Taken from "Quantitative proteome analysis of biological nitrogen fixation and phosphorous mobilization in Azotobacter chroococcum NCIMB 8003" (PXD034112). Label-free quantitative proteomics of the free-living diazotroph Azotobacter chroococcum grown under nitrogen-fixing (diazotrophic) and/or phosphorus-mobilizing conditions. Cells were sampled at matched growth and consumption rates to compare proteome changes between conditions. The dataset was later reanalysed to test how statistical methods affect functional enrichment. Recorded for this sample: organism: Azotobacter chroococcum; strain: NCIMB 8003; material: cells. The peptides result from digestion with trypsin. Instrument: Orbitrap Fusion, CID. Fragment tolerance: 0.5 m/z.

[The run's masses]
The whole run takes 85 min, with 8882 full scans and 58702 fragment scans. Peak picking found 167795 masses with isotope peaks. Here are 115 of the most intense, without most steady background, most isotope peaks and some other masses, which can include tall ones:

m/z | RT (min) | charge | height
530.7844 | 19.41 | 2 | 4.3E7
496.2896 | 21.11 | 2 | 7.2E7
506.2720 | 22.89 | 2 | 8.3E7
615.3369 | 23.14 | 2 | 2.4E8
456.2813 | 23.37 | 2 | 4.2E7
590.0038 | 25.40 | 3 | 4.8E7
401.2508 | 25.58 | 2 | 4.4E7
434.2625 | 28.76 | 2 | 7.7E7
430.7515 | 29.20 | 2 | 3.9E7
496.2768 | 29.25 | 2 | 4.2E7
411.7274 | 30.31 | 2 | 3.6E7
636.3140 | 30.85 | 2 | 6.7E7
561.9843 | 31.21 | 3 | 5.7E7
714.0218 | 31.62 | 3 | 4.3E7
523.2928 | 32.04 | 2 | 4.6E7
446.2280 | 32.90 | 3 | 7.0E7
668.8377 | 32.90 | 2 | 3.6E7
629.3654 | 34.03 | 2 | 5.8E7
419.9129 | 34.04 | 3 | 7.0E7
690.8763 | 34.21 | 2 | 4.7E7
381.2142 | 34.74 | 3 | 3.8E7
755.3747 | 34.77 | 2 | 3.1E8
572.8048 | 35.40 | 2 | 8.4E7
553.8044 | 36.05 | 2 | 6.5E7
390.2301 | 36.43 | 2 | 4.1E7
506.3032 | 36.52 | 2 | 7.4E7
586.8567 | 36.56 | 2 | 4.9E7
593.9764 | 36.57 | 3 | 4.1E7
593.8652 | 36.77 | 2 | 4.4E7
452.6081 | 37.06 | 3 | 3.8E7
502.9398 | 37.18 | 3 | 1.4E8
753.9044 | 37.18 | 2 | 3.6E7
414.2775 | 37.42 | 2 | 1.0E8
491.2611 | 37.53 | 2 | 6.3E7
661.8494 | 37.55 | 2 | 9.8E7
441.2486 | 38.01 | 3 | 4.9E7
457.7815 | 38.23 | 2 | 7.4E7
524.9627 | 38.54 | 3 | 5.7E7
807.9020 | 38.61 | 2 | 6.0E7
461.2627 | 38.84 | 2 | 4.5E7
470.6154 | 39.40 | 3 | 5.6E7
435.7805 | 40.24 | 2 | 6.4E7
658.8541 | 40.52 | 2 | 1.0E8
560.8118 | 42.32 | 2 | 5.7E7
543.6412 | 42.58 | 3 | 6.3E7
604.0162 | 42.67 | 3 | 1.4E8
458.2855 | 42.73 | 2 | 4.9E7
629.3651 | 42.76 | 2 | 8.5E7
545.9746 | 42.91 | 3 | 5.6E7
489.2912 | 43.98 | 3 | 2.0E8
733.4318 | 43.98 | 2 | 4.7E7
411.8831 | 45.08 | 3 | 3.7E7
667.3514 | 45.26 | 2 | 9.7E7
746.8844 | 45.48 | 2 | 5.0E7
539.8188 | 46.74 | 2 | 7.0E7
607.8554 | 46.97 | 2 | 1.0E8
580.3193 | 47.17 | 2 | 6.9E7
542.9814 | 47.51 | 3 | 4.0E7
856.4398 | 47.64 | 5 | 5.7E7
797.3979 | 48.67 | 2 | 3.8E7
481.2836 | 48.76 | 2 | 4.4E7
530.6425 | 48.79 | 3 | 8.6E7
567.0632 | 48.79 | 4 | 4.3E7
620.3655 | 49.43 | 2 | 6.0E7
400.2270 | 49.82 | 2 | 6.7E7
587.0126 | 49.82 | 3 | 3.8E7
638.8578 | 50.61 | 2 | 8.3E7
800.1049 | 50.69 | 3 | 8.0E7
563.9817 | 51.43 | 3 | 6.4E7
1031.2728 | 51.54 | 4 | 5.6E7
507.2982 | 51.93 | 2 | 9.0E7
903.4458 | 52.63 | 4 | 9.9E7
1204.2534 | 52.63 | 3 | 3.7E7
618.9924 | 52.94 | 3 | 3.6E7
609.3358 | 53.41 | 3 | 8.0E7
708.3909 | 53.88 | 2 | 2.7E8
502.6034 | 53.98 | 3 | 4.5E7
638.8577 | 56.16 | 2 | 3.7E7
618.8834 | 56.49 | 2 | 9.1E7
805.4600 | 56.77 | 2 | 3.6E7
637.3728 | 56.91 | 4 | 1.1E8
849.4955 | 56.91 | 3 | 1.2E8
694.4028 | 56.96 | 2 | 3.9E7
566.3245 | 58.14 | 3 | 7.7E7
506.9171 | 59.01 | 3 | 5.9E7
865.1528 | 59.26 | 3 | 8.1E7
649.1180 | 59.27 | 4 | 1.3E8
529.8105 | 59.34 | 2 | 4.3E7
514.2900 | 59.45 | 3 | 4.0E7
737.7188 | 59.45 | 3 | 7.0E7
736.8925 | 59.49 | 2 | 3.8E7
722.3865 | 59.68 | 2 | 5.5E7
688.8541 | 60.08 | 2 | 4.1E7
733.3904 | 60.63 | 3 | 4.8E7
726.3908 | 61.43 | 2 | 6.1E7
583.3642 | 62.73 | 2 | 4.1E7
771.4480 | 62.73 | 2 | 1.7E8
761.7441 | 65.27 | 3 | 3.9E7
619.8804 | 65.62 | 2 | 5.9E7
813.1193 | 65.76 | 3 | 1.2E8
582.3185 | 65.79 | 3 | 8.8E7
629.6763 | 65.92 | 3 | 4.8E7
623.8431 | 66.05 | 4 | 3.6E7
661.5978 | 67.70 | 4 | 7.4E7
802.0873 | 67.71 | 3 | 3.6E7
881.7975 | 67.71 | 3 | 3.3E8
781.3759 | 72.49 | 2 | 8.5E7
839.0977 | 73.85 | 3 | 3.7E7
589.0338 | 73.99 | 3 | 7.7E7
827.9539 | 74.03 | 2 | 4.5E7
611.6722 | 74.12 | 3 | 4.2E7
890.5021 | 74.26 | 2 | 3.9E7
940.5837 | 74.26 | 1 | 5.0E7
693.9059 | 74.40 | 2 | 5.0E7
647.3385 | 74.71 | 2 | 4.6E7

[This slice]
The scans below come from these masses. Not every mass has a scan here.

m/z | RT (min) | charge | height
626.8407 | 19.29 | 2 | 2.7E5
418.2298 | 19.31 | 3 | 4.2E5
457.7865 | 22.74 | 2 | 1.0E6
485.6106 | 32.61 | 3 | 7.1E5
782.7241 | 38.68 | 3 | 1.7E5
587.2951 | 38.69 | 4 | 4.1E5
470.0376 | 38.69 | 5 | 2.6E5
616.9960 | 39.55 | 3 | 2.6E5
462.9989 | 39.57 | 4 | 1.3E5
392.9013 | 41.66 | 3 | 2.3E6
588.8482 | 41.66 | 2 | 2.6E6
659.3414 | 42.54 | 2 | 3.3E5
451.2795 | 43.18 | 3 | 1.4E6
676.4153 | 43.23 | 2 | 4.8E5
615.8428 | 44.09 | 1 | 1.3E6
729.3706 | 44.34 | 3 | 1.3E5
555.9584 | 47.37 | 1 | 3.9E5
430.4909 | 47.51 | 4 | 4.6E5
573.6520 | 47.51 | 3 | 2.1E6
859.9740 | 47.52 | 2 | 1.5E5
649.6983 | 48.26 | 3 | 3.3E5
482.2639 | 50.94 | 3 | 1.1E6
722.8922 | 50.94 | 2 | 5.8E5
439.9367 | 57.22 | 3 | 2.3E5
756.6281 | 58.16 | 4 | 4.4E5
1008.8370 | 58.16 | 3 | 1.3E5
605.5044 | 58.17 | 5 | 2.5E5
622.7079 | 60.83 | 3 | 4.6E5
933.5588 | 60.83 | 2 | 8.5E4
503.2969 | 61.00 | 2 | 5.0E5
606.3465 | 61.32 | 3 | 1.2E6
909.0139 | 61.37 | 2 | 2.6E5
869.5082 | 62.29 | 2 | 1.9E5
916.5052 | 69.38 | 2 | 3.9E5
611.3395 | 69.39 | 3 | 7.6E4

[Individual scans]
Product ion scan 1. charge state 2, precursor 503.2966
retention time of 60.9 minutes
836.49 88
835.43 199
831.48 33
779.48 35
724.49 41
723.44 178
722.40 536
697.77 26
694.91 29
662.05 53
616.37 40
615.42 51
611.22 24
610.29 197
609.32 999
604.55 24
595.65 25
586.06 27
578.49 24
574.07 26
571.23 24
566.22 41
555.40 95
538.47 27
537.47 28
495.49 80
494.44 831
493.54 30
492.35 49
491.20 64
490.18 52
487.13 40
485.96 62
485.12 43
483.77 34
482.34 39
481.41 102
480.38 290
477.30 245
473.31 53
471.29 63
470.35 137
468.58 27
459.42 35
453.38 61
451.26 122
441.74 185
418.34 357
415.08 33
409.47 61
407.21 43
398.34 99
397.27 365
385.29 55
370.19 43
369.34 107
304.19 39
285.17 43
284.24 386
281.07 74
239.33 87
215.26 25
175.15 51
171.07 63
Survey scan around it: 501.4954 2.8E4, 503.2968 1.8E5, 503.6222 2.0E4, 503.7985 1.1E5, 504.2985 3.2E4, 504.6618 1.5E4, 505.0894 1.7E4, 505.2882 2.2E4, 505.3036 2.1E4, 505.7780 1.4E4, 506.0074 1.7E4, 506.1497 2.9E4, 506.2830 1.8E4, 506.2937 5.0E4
Leading candidate: GLLLTGFER [0.99]
What each peak is:
609.32	y5
494.44	prec-H2O++
722.40	y6
284.24	b3
397.27	b4
418.34	y7++
480.38	b5-H2O
835.43	y7
610.29	y5 iso1
723.44	y6 iso1
470.35	a5
451.26	y3
369.34	a4
481.41	b5-H2O iso1
398.34	b4 iso1
555.40	b6
836.49	y7 iso1
491.20	y4-NH3
171.07	b2
490.18	y4-H2O
175.15	y1
304.19	y2
831.48	b8

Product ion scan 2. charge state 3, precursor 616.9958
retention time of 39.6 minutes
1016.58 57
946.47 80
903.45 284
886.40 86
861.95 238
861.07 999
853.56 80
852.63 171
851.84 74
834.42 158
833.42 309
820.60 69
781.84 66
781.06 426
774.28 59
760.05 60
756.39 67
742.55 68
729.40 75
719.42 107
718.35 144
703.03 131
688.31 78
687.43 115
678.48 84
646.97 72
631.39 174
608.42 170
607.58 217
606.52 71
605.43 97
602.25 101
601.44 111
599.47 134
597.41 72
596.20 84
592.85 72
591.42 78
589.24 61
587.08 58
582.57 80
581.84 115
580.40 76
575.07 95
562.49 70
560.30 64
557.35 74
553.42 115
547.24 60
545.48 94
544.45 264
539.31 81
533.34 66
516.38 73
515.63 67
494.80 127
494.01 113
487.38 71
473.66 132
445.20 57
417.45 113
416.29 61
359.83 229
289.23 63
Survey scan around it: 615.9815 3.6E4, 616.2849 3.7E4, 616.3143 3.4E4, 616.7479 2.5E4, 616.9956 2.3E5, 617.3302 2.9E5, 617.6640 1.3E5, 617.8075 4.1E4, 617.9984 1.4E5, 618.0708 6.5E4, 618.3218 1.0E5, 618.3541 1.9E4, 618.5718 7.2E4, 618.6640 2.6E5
Leading candidate: KC[Carbamidomethyl]GVELSEIDSSGAKLR [0.99]
What each peak is:
861.07	y16++
781.06	y15++
833.42	y8
903.45	b8
544.45	y5
359.83	y7++
631.39	y6
834.42	y8 iso1
718.35	y7
473.66	y9++
703.03	y13++
581.84	y11++
687.43	b6
417.45	y8++
545.48	y5 iso1
946.47	y9
487.38	y4
756.39	b7-H2O
289.23	b2
416.29	y3
774.28	b7
445.20	b4
1016.58	b9

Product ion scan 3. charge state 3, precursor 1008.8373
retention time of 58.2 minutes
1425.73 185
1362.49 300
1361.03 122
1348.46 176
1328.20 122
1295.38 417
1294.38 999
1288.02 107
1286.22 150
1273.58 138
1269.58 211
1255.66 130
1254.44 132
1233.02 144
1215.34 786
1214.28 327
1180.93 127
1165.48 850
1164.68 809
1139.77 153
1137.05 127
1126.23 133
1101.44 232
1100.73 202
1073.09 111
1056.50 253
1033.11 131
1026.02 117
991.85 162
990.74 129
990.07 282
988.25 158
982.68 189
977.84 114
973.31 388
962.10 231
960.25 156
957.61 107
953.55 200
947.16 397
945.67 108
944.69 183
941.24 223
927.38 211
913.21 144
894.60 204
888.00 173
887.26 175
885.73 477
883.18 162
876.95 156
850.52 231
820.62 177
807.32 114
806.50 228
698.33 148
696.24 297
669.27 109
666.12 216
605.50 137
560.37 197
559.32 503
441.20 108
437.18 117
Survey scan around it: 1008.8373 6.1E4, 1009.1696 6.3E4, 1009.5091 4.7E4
Leading candidate: GELHC[Carbamidomethyl]VGATTLDEYRQYVEKDAALER picked at isotope +1 [0.90]
What each peak is:
1294.38	y22++
1164.68	y20++
559.32	y5
885.73	y14++
1214.28	y21++
1362.49	y23++
696.24	b6
1100.73	y18++
560.37	y5 iso1
1233.02	b21++
1254.44	b12
1361.03	b24++
437.18	b4

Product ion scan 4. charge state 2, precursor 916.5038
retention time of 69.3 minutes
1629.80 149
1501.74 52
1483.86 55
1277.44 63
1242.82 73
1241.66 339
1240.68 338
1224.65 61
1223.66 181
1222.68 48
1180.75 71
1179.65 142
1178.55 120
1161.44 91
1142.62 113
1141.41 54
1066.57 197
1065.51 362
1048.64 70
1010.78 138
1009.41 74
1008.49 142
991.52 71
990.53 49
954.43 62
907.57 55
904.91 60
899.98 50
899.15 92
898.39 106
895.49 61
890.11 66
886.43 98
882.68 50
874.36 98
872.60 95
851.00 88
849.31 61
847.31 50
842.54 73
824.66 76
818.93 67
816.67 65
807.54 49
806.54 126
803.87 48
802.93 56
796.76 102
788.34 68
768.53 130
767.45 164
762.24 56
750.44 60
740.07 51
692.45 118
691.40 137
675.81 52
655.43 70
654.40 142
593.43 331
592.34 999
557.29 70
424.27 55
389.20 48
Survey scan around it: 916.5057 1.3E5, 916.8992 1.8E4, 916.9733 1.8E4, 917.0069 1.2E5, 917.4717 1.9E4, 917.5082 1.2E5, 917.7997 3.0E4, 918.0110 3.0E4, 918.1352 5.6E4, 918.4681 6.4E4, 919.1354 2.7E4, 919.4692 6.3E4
Leading candidate: ELAQLVLGTTDVPYQGK [0.99]
What each peak is:
592.34	y5
1065.51	y10
1240.68	b12
593.43	y5 iso1
1066.57	y10 iso1
1223.66	b12-NH3
767.45	b7
1008.49	y9
654.40	b6
691.40	y6
806.54	y7 or b8-H2O
1178.55	y11
1009.41	y9 iso1
991.52	y9-NH3
655.43	b6 iso1
788.34	y7-H2O
1224.65	b12-NH3 iso1
750.44	b7-NH3
424.27	b4-H2O
1483.86	b14-NH3
1501.74	y14-NH3
990.53	y9-H2O
1222.68	b12-H2O

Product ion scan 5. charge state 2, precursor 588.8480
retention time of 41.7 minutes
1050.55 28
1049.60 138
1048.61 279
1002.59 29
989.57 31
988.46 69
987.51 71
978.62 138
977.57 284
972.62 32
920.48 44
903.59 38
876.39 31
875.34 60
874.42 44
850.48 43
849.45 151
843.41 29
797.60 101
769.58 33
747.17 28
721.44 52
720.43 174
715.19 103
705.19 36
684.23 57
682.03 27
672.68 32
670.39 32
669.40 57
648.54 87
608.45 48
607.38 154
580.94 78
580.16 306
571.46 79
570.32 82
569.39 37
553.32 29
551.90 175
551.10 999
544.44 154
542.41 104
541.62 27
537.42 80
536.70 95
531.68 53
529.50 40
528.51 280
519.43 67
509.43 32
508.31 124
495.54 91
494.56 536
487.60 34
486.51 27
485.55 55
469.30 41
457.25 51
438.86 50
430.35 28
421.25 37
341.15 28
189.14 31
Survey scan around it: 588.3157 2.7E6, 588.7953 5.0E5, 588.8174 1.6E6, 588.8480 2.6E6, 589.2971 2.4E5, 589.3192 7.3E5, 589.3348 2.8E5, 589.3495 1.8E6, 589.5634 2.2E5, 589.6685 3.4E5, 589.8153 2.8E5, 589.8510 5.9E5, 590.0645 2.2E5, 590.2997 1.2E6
Leading candidate: KAGAEIVSFVR [0.99]
What each peak is:
580.16	prec-H2O++
977.57	y9
1048.61	y10
720.43	y6
607.38	y5
849.45	y7
978.62	y9 iso1
1049.60	y10 iso1
508.31	y4
570.32	b6
669.40	b7
721.44	y6 iso1
457.25	b5
608.45	y5 iso1
920.48	y8
850.48	y7 iso1
421.25	y3
509.43	y4 iso1
670.39	b7 iso1
553.32	b6-NH3
1002.59	b10

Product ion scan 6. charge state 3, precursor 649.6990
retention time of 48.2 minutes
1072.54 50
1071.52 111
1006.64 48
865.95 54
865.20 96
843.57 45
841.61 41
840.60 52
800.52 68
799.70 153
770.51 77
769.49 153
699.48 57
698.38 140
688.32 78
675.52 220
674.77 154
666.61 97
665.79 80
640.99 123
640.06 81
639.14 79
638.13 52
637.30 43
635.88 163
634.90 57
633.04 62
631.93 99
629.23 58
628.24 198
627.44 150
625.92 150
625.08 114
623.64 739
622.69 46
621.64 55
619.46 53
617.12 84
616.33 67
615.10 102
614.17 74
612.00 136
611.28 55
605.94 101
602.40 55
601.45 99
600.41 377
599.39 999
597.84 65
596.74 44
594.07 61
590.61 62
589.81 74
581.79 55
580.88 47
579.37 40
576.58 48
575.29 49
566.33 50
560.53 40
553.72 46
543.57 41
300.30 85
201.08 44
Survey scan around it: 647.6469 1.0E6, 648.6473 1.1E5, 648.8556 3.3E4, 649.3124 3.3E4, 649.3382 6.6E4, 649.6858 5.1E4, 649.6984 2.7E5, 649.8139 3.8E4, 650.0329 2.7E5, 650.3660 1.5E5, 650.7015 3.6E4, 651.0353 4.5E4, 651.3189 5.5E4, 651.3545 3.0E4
Leading candidate: DLDKAKTAYTAAVPVIDR [0.90]
What each peak is:
599.39	y5
600.41	y5 iso1
674.77	b13++
769.49	y7
698.38	y6
300.30	y5++
665.79	b13-H2O++
639.14	y12++
770.51	y7 iso1
589.81	b11++
699.48	y6 iso1
840.60	y8
1006.64	b9
843.57	b8
201.08	a2

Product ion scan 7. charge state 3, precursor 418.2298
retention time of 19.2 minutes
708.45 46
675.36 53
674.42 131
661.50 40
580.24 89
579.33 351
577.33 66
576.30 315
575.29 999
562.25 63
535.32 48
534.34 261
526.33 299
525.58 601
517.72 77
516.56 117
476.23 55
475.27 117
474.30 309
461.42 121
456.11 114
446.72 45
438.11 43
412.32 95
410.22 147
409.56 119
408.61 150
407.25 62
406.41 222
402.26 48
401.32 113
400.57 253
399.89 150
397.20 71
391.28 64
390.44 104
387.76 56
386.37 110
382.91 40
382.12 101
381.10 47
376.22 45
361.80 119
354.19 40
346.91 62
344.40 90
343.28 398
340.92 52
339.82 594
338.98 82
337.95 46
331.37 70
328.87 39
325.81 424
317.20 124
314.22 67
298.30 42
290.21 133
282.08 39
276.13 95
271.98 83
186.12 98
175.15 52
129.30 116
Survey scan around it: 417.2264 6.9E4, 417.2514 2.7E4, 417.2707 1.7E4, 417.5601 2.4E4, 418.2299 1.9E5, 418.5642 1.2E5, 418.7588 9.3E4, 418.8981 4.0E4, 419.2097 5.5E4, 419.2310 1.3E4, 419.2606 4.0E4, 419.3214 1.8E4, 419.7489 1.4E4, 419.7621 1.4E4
Leading candidate: GKQQHVTMPAR [0.99]
What each peak is:
575.29	y5
339.82	b6++
343.28	y3
579.33	b5
576.30	y5 iso1
474.30	y4
534.34	y9++
406.41	y7++
290.21	b5++
674.42	y6
461.42	y8-H2O++
475.27	y4 iso1
456.11	b8++
390.44	b7++
186.12	b2
412.32	prec-H2O+++
580.24	b5 iso1
314.22	b3
675.36	y6 iso1
175.15	y1
337.95	y6++

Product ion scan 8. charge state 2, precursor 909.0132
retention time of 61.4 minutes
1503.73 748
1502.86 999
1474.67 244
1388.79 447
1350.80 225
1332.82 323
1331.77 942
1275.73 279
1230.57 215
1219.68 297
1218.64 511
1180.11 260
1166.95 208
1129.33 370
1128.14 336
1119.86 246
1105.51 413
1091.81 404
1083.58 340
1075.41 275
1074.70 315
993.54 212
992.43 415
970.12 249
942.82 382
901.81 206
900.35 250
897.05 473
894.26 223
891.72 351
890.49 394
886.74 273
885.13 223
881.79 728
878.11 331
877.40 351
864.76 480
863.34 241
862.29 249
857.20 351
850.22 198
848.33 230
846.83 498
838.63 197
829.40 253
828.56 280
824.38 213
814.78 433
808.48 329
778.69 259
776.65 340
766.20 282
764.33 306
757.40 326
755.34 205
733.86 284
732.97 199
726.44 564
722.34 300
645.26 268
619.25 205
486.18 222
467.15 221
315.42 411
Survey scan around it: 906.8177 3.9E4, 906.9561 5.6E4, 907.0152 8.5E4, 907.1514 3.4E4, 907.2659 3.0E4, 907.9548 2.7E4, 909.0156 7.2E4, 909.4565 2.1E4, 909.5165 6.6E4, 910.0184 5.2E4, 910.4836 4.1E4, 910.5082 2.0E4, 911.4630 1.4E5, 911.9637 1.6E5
Leading candidate: FYRPAEVELLIGNPAK [0.99]
What each peak is:
1502.86	b13
1331.77	b11
1503.73	b13 iso1
1218.64	b10
1388.79	b12
992.43	b8
1105.51	b9
315.42	y3
1332.82	b11 iso1
764.33	b6
1219.68	b10 iso1
900.35	prec-H2O++
1350.80	y13
486.18	y5
467.15	b3
993.54	b8 iso1

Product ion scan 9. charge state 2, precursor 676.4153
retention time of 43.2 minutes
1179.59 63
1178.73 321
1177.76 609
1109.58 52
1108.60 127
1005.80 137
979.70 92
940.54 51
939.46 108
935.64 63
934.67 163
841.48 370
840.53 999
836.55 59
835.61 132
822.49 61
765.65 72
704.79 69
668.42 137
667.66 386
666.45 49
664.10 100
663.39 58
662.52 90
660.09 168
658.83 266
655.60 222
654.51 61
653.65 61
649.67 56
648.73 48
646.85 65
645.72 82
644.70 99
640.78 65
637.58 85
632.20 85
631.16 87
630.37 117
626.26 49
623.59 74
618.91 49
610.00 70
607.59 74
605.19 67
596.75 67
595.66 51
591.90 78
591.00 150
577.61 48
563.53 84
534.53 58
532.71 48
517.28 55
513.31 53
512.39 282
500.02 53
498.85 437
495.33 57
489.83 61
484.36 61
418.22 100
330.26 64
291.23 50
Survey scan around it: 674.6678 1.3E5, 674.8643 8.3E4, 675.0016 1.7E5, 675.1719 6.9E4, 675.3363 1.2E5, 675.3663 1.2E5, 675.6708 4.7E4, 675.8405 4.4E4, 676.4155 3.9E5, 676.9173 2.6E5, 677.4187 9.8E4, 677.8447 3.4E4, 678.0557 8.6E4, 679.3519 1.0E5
Leading candidate: LIERPILVAGDR [0.99]
What each peak is:
840.53	y8
1177.76	b11
498.85	y9++
667.66	prec-H2O++
841.48	y8 iso1
1178.73	b11 iso1
512.39	b4
934.67	b8
1005.80	b9
835.61	b7
1108.60	y10-NH3
630.37	y6
418.22	y4
979.70	y9-NH3
563.53	y10++
330.26	y3-NH3
935.64	b8 iso1
822.49	y8-H2O
484.36	a4
836.55	b7 iso1
495.33	b4-NH3
517.28	y5
513.31	b4 iso1
1109.58	y10-NH3 iso1

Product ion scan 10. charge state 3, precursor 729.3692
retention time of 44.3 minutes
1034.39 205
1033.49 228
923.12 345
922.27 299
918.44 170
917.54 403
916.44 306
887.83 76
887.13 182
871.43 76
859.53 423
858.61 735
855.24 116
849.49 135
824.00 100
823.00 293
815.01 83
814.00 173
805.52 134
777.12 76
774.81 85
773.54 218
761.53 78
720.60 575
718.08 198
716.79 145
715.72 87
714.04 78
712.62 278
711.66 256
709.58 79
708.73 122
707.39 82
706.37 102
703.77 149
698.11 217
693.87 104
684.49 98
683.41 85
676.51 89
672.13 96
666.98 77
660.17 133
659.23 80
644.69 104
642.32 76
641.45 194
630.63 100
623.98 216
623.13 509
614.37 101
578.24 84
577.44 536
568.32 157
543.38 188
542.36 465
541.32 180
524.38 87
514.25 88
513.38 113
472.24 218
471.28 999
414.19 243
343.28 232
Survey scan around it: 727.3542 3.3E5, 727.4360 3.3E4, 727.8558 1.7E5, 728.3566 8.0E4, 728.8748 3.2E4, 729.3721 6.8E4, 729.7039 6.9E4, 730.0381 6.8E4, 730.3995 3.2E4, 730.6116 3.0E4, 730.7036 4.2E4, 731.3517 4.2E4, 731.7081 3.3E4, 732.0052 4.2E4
Leading candidate: GLAYHDAAAYPGTGEAVAGAPAR [0.99]
What each peak is:
471.28	y5
858.61	b18++
577.44	y13++
542.36	y6 or b5
823.00	y18++ or b17++
414.19	y4
343.28	y3
1033.49	b10
773.54	b16++
472.24	y5 iso1
641.45	y7
887.13	b19++
814.00	b17-H2O++ or y18-H2O++
849.49	b18-H2O++
524.38	y6-H2O or b5-H2O
659.23	y14++
642.32	y7 iso1

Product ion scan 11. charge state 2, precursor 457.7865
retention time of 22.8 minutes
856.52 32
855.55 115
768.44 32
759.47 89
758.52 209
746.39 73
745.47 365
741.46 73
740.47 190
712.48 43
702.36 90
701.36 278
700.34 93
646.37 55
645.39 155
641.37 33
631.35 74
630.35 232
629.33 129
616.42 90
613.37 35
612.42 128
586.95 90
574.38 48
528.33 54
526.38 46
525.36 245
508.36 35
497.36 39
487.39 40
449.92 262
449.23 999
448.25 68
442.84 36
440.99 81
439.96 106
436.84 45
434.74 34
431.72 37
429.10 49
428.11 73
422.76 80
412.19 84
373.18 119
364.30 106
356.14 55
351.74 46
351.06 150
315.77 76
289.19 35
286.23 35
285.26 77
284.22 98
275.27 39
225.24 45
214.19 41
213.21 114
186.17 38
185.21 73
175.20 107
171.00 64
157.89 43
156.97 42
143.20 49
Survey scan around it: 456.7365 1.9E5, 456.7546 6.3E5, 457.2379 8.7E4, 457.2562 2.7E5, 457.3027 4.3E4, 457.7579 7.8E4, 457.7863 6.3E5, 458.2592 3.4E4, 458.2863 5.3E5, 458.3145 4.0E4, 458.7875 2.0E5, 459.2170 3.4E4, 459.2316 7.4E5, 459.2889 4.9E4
Leading candidate: RIAALSQR [0.99]
What each peak is:
449.23	prec-H2O++
525.36	b5
758.52	y7
740.47	b7
645.39	y6
612.42	b6
373.18	y3-NH3
175.20	y1
759.47	y7 iso1
412.19	b4
646.37	y6 iso1
574.38	y5
526.38	b5 iso1
712.48	a7
497.36	a5
508.36	b5-NH3
613.37	b6 iso1

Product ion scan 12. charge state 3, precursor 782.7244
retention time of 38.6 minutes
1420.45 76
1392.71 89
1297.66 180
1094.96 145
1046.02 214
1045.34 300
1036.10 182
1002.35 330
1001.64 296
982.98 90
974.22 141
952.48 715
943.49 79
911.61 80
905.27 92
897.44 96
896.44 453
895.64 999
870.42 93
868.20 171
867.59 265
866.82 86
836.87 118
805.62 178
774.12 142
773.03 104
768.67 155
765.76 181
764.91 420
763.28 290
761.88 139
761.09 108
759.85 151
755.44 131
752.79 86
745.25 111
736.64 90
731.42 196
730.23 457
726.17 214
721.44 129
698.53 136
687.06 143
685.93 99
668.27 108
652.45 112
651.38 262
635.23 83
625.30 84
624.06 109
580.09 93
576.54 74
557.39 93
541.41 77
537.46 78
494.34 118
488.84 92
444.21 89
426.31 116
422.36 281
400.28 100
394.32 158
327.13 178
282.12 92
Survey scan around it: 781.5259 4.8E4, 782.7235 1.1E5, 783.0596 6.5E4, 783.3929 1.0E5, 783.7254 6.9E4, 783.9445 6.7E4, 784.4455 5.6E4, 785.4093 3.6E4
Leading candidate: TGVSVLGC[Carbamidomethyl]LSPEKDDHNHPGAR [0.99]
What each peak is:
895.64	y16++
730.23	y13++ or y20+++
1045.34	y19++
1001.64	y18++
651.38	y6
327.13	b4-H2O
1094.96	y20++
687.06	y12++
974.22	b18++
426.31	b5-H2O or y11+++
652.45	y6 iso1
668.27	y18+++
400.28	y4
557.39	b6
444.21	b5
866.82	y15++
635.23	y17+++
537.46	y5

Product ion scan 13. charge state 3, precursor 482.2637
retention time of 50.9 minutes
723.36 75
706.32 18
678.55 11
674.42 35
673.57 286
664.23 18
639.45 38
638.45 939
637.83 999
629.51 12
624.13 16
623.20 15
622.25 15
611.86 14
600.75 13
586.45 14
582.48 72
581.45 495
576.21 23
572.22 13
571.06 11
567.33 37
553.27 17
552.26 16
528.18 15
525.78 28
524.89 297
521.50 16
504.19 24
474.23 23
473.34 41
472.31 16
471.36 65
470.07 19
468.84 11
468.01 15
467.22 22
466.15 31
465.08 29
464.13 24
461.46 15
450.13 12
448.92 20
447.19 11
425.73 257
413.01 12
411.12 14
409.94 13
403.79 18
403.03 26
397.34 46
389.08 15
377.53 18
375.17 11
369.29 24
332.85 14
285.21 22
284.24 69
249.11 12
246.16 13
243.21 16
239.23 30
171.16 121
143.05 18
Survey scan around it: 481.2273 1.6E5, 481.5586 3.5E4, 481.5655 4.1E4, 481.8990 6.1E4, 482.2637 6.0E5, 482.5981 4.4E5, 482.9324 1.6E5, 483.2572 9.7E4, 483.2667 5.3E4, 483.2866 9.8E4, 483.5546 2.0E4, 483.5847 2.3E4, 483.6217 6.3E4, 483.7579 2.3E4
Leading candidate: VALIDRLC[Carbamidomethyl]EEAR [0.99]
What each peak is:
637.83	y10++
581.45	y9++
524.89	y8++
673.57	y11++
425.73	y10+++
171.16	b2
284.24	b3
471.36	b8++
397.34	b4
504.19	y4

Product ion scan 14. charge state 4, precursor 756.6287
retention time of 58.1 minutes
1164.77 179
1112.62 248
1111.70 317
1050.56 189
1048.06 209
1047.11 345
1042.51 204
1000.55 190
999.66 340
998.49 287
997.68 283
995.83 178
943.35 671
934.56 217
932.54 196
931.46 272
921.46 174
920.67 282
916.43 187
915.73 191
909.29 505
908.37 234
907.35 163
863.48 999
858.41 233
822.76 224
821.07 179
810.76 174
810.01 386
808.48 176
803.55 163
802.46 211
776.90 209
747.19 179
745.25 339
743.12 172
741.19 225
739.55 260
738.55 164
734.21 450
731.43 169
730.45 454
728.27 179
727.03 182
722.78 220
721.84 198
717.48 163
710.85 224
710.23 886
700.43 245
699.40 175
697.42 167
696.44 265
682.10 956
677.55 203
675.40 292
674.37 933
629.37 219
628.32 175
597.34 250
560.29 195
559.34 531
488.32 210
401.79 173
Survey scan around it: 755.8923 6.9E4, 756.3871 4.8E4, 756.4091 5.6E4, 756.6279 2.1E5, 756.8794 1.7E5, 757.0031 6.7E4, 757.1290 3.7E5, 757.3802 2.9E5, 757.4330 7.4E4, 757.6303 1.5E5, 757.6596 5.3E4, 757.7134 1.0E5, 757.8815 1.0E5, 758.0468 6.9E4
Leading candidate: GELHC[Carbamidomethyl]VGATTLDEYRQYVEKDAALER [0.99]
What each peak is:
863.48	y22+++
674.37	y6
943.35	y15++
559.34	y5
734.21	y18+++
810.01	y21+++
1047.11	b18++
999.66	y16++
1111.70	b19++
675.40	y6 iso1
998.49	a10
997.68	b17++
931.46	y8
739.55	y12++
597.34	b5 or y10++
802.46	y7
488.32	y4
932.54	y8 iso1
560.29	y5 iso1
1164.77	y20++
821.07	y13++
401.79	y7++

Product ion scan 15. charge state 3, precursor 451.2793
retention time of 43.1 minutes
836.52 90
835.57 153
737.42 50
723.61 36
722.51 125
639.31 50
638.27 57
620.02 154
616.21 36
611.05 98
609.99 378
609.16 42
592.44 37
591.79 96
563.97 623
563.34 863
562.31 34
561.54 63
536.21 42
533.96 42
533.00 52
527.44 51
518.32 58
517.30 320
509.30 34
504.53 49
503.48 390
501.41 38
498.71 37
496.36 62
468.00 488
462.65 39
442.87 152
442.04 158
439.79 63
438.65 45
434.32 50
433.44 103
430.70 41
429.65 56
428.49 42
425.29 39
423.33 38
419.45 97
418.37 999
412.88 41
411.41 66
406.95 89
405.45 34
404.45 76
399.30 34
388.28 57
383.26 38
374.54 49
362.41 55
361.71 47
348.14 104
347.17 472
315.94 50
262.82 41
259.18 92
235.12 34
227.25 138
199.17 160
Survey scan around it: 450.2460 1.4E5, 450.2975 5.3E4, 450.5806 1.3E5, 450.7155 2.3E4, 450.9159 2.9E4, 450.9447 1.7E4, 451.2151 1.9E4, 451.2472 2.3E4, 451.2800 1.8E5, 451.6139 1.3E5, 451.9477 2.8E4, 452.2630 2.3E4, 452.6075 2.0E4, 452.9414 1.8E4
Same neutral mass as scan 9, in a different charge state and at about the same time. Recurring here: scan 9's b7, y5 and y10++.
Leading candidate: LIERPILVAGDR [0.99]
What each peak is:
418.37	b7++ or y4
563.34	y10++
468.00	b8++
347.17	y3
503.48	b9++
517.30	y5
199.17	a2
620.02	y11++
835.57	b7
227.25	b2
722.51	b6
259.18	y5++
836.52	b7 iso1
518.32	y5 iso1
723.61	b6 iso1

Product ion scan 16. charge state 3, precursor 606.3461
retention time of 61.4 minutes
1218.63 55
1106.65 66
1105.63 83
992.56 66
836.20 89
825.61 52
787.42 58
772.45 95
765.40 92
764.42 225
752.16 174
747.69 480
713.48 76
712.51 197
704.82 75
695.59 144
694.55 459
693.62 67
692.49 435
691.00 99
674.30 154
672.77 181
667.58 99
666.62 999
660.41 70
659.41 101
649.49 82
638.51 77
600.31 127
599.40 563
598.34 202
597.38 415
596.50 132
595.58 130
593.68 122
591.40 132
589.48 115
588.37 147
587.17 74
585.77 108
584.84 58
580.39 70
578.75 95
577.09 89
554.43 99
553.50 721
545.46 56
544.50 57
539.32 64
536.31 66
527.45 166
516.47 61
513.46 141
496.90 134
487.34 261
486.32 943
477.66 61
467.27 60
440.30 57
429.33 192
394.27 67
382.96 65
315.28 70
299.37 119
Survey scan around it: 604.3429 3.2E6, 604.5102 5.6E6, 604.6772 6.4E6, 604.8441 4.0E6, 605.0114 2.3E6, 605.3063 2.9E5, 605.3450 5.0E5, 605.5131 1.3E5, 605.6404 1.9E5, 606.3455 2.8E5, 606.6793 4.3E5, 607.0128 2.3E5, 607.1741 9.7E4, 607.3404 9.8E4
The same neutral mass as scan 8, in a different charge state and at about the same time. The peaks in common include that scan's b3, b6, b8, b9, b10, y3 and y5.
Leading candidate: FYRPAEVELLIGNPAK [0.99]
What each peak is:
666.62	b11++
486.32	y5
553.50	b9++
599.40	y6
694.55	y7-H2O
487.34	y5 iso1
764.42	b6
712.51	y7
429.33	y4
752.16	b13++
527.45	y10++
695.59	y7-H2O iso1
496.90	b8++
600.31	y6 iso1
765.40	b6 iso1
836.20	b15++
1105.63	b9
713.48	y7 iso1
315.28	y3
992.56	b8
1106.65	b9 iso1
536.31	a4
382.96	b6++
467.27	b3
544.50	b9-H2O++
1218.63	b10
825.61	y8

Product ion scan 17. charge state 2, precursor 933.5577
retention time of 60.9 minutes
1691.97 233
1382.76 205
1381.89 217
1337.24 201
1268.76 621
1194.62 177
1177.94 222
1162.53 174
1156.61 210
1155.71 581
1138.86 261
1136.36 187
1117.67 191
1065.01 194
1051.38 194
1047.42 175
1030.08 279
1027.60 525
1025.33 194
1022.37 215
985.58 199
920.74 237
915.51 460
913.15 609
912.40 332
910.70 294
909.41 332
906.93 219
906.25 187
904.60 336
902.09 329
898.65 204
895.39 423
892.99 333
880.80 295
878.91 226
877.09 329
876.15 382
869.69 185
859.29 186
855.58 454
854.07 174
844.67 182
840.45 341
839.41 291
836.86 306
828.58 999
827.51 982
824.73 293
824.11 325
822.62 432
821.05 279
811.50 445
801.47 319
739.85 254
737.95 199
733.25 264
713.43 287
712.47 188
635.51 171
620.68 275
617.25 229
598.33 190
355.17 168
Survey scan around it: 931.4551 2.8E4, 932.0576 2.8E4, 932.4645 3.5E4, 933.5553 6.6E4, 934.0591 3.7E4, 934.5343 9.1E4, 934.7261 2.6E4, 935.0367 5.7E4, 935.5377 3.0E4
Leading candidate: VGQSLLLQSLPNLKAER [0.99]
What each peak is:
827.51	y7
1268.76	y11
1155.71	y10
1027.60	y9
855.58	y15++
839.41	b8
713.43	y6-NH3
1691.97	b16
1381.89	y12
1156.61	y10 iso1
1382.76	y12 iso1
598.33	b6
712.47	y6-H2O
355.17	b4-NH3

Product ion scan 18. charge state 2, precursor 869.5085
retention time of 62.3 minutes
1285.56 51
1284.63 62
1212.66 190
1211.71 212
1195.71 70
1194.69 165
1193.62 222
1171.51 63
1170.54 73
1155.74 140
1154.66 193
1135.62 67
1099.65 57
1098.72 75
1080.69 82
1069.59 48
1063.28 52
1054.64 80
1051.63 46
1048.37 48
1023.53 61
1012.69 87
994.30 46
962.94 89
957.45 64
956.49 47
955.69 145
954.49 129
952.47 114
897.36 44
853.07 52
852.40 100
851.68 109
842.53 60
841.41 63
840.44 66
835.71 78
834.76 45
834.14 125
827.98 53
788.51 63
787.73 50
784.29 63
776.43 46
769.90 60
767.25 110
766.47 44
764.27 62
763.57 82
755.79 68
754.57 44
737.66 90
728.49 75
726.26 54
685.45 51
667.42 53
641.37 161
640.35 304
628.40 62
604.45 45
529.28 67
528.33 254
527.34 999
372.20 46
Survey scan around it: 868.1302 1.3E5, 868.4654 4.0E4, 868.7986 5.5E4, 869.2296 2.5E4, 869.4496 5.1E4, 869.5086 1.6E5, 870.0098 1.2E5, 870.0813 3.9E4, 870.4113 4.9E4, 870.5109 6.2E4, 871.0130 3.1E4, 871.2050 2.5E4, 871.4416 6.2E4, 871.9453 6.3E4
Leading candidate: VLAGSGVTVNSILPGPTR [0.90]
What each peak is:
527.34	y5
640.35	y6
528.33	y5 iso1
1193.62	b13-H2O
1211.71	b13
1154.66	y11
1212.66	b13 iso1
641.37	y6 iso1
1155.74	y11 iso1
954.49	y9
763.57	y16++
1080.69	b12-H2O
1098.72	b12
840.44	y8
1099.65	b12 iso1
667.42	b8-H2O
685.45	b8
766.47	b9-H2O

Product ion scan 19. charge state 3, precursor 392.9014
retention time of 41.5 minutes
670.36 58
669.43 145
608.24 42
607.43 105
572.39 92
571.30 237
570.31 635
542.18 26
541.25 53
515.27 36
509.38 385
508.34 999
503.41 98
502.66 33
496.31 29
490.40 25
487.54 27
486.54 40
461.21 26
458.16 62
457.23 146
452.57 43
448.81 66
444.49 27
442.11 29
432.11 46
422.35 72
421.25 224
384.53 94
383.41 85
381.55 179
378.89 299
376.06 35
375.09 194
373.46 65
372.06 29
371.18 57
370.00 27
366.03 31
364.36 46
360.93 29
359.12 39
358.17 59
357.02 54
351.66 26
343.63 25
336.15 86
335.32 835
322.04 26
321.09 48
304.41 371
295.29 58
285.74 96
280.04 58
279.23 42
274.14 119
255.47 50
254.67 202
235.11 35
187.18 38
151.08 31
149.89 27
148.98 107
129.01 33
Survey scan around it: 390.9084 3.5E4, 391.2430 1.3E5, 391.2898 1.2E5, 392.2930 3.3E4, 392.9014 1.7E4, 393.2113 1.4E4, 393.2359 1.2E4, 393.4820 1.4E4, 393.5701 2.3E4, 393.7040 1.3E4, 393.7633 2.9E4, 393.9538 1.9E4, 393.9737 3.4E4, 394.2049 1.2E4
The same neutral mass as scan 5, in a different charge state and at about the same time. Shared peaks include that scan's b5, b6, b7, y3, y4 and y5.
Leading candidate: KAGAEIVSFVR [0.99]
What each peak is:
508.34	y4
335.32	b7++
570.31	b6
509.38	y4 iso1
304.41	y5++
378.89	b8++
571.30	b6 iso1
421.25	y3
254.67	y4++
457.23	b5
669.43	b7
274.14	y2
607.43	y5
285.74	b6++
422.35	y3 iso1
458.16	b5 iso1
670.36	b7 iso1
608.24	y5 iso1

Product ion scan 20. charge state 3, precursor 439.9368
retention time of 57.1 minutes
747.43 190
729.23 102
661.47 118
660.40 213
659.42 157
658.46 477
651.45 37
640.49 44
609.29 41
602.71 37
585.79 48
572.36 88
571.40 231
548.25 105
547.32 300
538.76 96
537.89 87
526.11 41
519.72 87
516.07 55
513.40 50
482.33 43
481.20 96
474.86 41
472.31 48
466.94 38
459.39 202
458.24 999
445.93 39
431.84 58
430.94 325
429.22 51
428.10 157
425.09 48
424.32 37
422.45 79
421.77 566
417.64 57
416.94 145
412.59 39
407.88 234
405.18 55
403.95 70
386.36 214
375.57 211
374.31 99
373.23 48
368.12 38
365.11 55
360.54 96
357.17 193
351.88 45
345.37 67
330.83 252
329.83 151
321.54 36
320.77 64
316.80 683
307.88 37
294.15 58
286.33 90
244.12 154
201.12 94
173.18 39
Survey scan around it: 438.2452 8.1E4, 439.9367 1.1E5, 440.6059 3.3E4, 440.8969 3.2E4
Leading candidate: FDKGVLSITLPK [0.99]
What each peak is:
458.24	y4
421.77	b8-H2O++
658.46	y6
430.94	b8++
547.32	b5
330.83	b6++
571.40	y5
386.36	y7++
660.40	b6
459.39	y4 iso1
357.17	y3
747.43	b7
659.42	y6 iso1
244.12	y2
329.83	y6++
661.47	b6 iso1
548.25	b5 iso1
374.31	b7++
481.20	b9++
286.33	y5++
572.36	y5 iso1
537.89	b10++
373.23	b3-H2O

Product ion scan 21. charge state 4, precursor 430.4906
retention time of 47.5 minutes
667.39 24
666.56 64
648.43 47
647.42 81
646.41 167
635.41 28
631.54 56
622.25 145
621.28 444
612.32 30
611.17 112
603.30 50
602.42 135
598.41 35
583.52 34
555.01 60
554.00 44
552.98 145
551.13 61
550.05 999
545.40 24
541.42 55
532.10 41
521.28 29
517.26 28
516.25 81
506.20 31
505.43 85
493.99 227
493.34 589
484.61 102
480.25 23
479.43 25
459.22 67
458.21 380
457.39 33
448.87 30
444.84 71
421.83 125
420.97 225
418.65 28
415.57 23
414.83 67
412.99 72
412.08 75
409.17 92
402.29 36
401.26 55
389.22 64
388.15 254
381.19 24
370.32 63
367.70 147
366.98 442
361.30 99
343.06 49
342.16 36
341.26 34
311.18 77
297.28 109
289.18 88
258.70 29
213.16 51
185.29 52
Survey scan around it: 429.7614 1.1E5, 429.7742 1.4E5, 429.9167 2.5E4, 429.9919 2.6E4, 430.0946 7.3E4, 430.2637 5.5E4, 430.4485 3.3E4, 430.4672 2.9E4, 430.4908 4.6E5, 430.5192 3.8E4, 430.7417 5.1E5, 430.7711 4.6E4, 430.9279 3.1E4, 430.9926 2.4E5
Leading candidate: RDEGYIEKLVQVNR [0.99]
What each peak is:
550.05	y9++
493.34	y8++
621.28	b5
366.98	y9+++
458.21	b4
388.15	y3
367.70	b6++
552.98	b9++
622.25	b5 iso1
602.42	b10++
289.18	y2
516.25	y4
459.22	b4 iso1
389.22	y3 iso1
401.26	b3
517.26	y4 iso1

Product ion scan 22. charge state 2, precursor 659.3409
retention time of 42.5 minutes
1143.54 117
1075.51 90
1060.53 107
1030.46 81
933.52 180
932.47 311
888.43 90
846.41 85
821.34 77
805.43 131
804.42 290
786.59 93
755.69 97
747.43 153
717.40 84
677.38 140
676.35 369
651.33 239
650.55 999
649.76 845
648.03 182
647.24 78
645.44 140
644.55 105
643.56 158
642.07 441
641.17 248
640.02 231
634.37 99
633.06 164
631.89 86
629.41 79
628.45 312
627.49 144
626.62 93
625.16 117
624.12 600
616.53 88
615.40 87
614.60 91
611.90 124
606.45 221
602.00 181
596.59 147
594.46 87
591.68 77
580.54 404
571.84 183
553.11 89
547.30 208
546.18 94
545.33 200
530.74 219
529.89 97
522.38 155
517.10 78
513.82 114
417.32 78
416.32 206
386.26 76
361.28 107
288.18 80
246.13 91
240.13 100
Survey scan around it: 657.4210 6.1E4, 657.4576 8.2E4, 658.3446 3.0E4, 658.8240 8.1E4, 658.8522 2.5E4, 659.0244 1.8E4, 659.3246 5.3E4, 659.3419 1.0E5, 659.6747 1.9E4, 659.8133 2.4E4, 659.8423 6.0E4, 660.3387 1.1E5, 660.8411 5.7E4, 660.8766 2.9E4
Leading candidate: ASVQQQMEQLR [0.99]
What each peak is:
650.55	prec-H2O++
624.12	y10++
580.54	y9++
676.35	y5
932.47	y7
804.42	y6
530.74	y8++
416.32	y3
545.33	y4
933.52	y7 iso1
677.38	y5 iso1
805.43	y6 iso1
1143.54	b10
1060.53	y8
240.13	b3-H2O
546.18	y4 iso1
1030.46	b9
288.18	y2
417.32	y3 iso1
386.26	b4

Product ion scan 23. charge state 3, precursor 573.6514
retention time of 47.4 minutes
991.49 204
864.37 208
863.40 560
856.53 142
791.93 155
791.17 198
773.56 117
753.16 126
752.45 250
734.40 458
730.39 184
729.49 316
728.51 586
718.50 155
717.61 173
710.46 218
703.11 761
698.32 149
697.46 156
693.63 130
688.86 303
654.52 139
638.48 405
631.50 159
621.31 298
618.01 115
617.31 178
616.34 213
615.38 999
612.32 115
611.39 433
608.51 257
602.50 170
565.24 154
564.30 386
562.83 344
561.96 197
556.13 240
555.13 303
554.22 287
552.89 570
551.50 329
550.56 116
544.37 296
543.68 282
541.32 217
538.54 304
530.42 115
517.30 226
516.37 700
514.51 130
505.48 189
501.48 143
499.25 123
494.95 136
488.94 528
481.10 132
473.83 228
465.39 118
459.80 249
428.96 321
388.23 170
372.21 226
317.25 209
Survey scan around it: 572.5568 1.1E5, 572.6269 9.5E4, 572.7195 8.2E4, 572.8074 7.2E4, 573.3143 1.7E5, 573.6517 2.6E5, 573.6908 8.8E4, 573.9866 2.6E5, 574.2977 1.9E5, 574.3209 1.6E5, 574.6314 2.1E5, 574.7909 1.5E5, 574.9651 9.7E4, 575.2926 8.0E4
The same neutral mass as scan 21, at another charge and at about the same time. The peaks in common include that scan's b5, b9++, b10++, y3 and y4.
Leading candidate: RDEGYIEKLVQVNR [0.99]
What each peak is:
615.38	y5
516.37	y4
728.51	y6
552.89	b9++
863.40	b7
734.40	b6
428.96	y7++
729.49	y6 iso1
621.31	b5
517.30	y4 iso1
710.46	y6-H2O
616.34	y5 iso1
864.37	b7 iso1
991.49	b8
388.23	y3
602.50	b10++
631.50	y10++
856.53	y7

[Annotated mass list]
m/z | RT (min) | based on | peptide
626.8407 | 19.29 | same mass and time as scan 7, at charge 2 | GKQQHVTMPAR
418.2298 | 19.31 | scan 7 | GKQQHVTMPAR
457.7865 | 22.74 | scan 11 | RIAALSQR
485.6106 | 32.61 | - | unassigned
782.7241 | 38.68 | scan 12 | TGVSVLGC[Carbamidomethyl]LSPEKDDHNHPGAR
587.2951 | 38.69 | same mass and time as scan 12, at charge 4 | TGVSVLGC[Carbamidomethyl]LSPEKDDHNHPGAR
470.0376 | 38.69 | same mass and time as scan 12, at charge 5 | TGVSVLGC[Carbamidomethyl]LSPEKDDHNHPGAR
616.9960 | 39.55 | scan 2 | KC[Carbamidomethyl]GVELSEIDSSGAKLR
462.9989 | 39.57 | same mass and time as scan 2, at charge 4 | KC[Carbamidomethyl]GVELSEIDSSGAKLR
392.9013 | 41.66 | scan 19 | KAGAEIVSFVR
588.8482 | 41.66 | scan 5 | KAGAEIVSFVR
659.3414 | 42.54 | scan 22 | ASVQQQMEQLR
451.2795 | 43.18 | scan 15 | LIERPILVAGDR
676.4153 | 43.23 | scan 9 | LIERPILVAGDR
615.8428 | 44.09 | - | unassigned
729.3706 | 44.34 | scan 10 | GLAYHDAAAYPGTGEAVAGAPAR
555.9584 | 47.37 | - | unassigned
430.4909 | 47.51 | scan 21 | RDEGYIEKLVQVNR
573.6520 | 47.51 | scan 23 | RDEGYIEKLVQVNR
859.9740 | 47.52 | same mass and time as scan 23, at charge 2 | RDEGYIEKLVQVNR
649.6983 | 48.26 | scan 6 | DLDKAKTAYTAAVPVIDR
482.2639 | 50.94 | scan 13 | VALIDRLC[Carbamidomethyl]EEAR
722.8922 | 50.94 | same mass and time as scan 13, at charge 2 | VALIDRLC[Carbamidomethyl]EEAR
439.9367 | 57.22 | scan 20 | FDKGVLSITLPK
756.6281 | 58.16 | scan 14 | GELHC[Carbamidomethyl]VGATTLDEYRQYVEKDAALER
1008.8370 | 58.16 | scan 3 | GELHC[Carbamidomethyl]VGATTLDEYRQYVEKDAALER picked at isotope +1
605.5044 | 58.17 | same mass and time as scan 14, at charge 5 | GELHC[Carbamidomethyl]VGATTLDEYRQYVEKDAALER
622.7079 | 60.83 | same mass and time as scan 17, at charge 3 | VGQSLLLQSLPNLKAER
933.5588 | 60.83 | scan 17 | VGQSLLLQSLPNLKAER
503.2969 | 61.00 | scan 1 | GLLLTGFER
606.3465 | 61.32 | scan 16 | FYRPAEVELLIGNPAK
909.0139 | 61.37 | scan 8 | FYRPAEVELLIGNPAK
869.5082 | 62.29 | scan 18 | VLAGSGVTVNSILPGPTR
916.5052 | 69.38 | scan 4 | ELAQLVLGTTDVPYQGK
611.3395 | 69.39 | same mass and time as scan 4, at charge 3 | ELAQLVLGTTDVPYQGK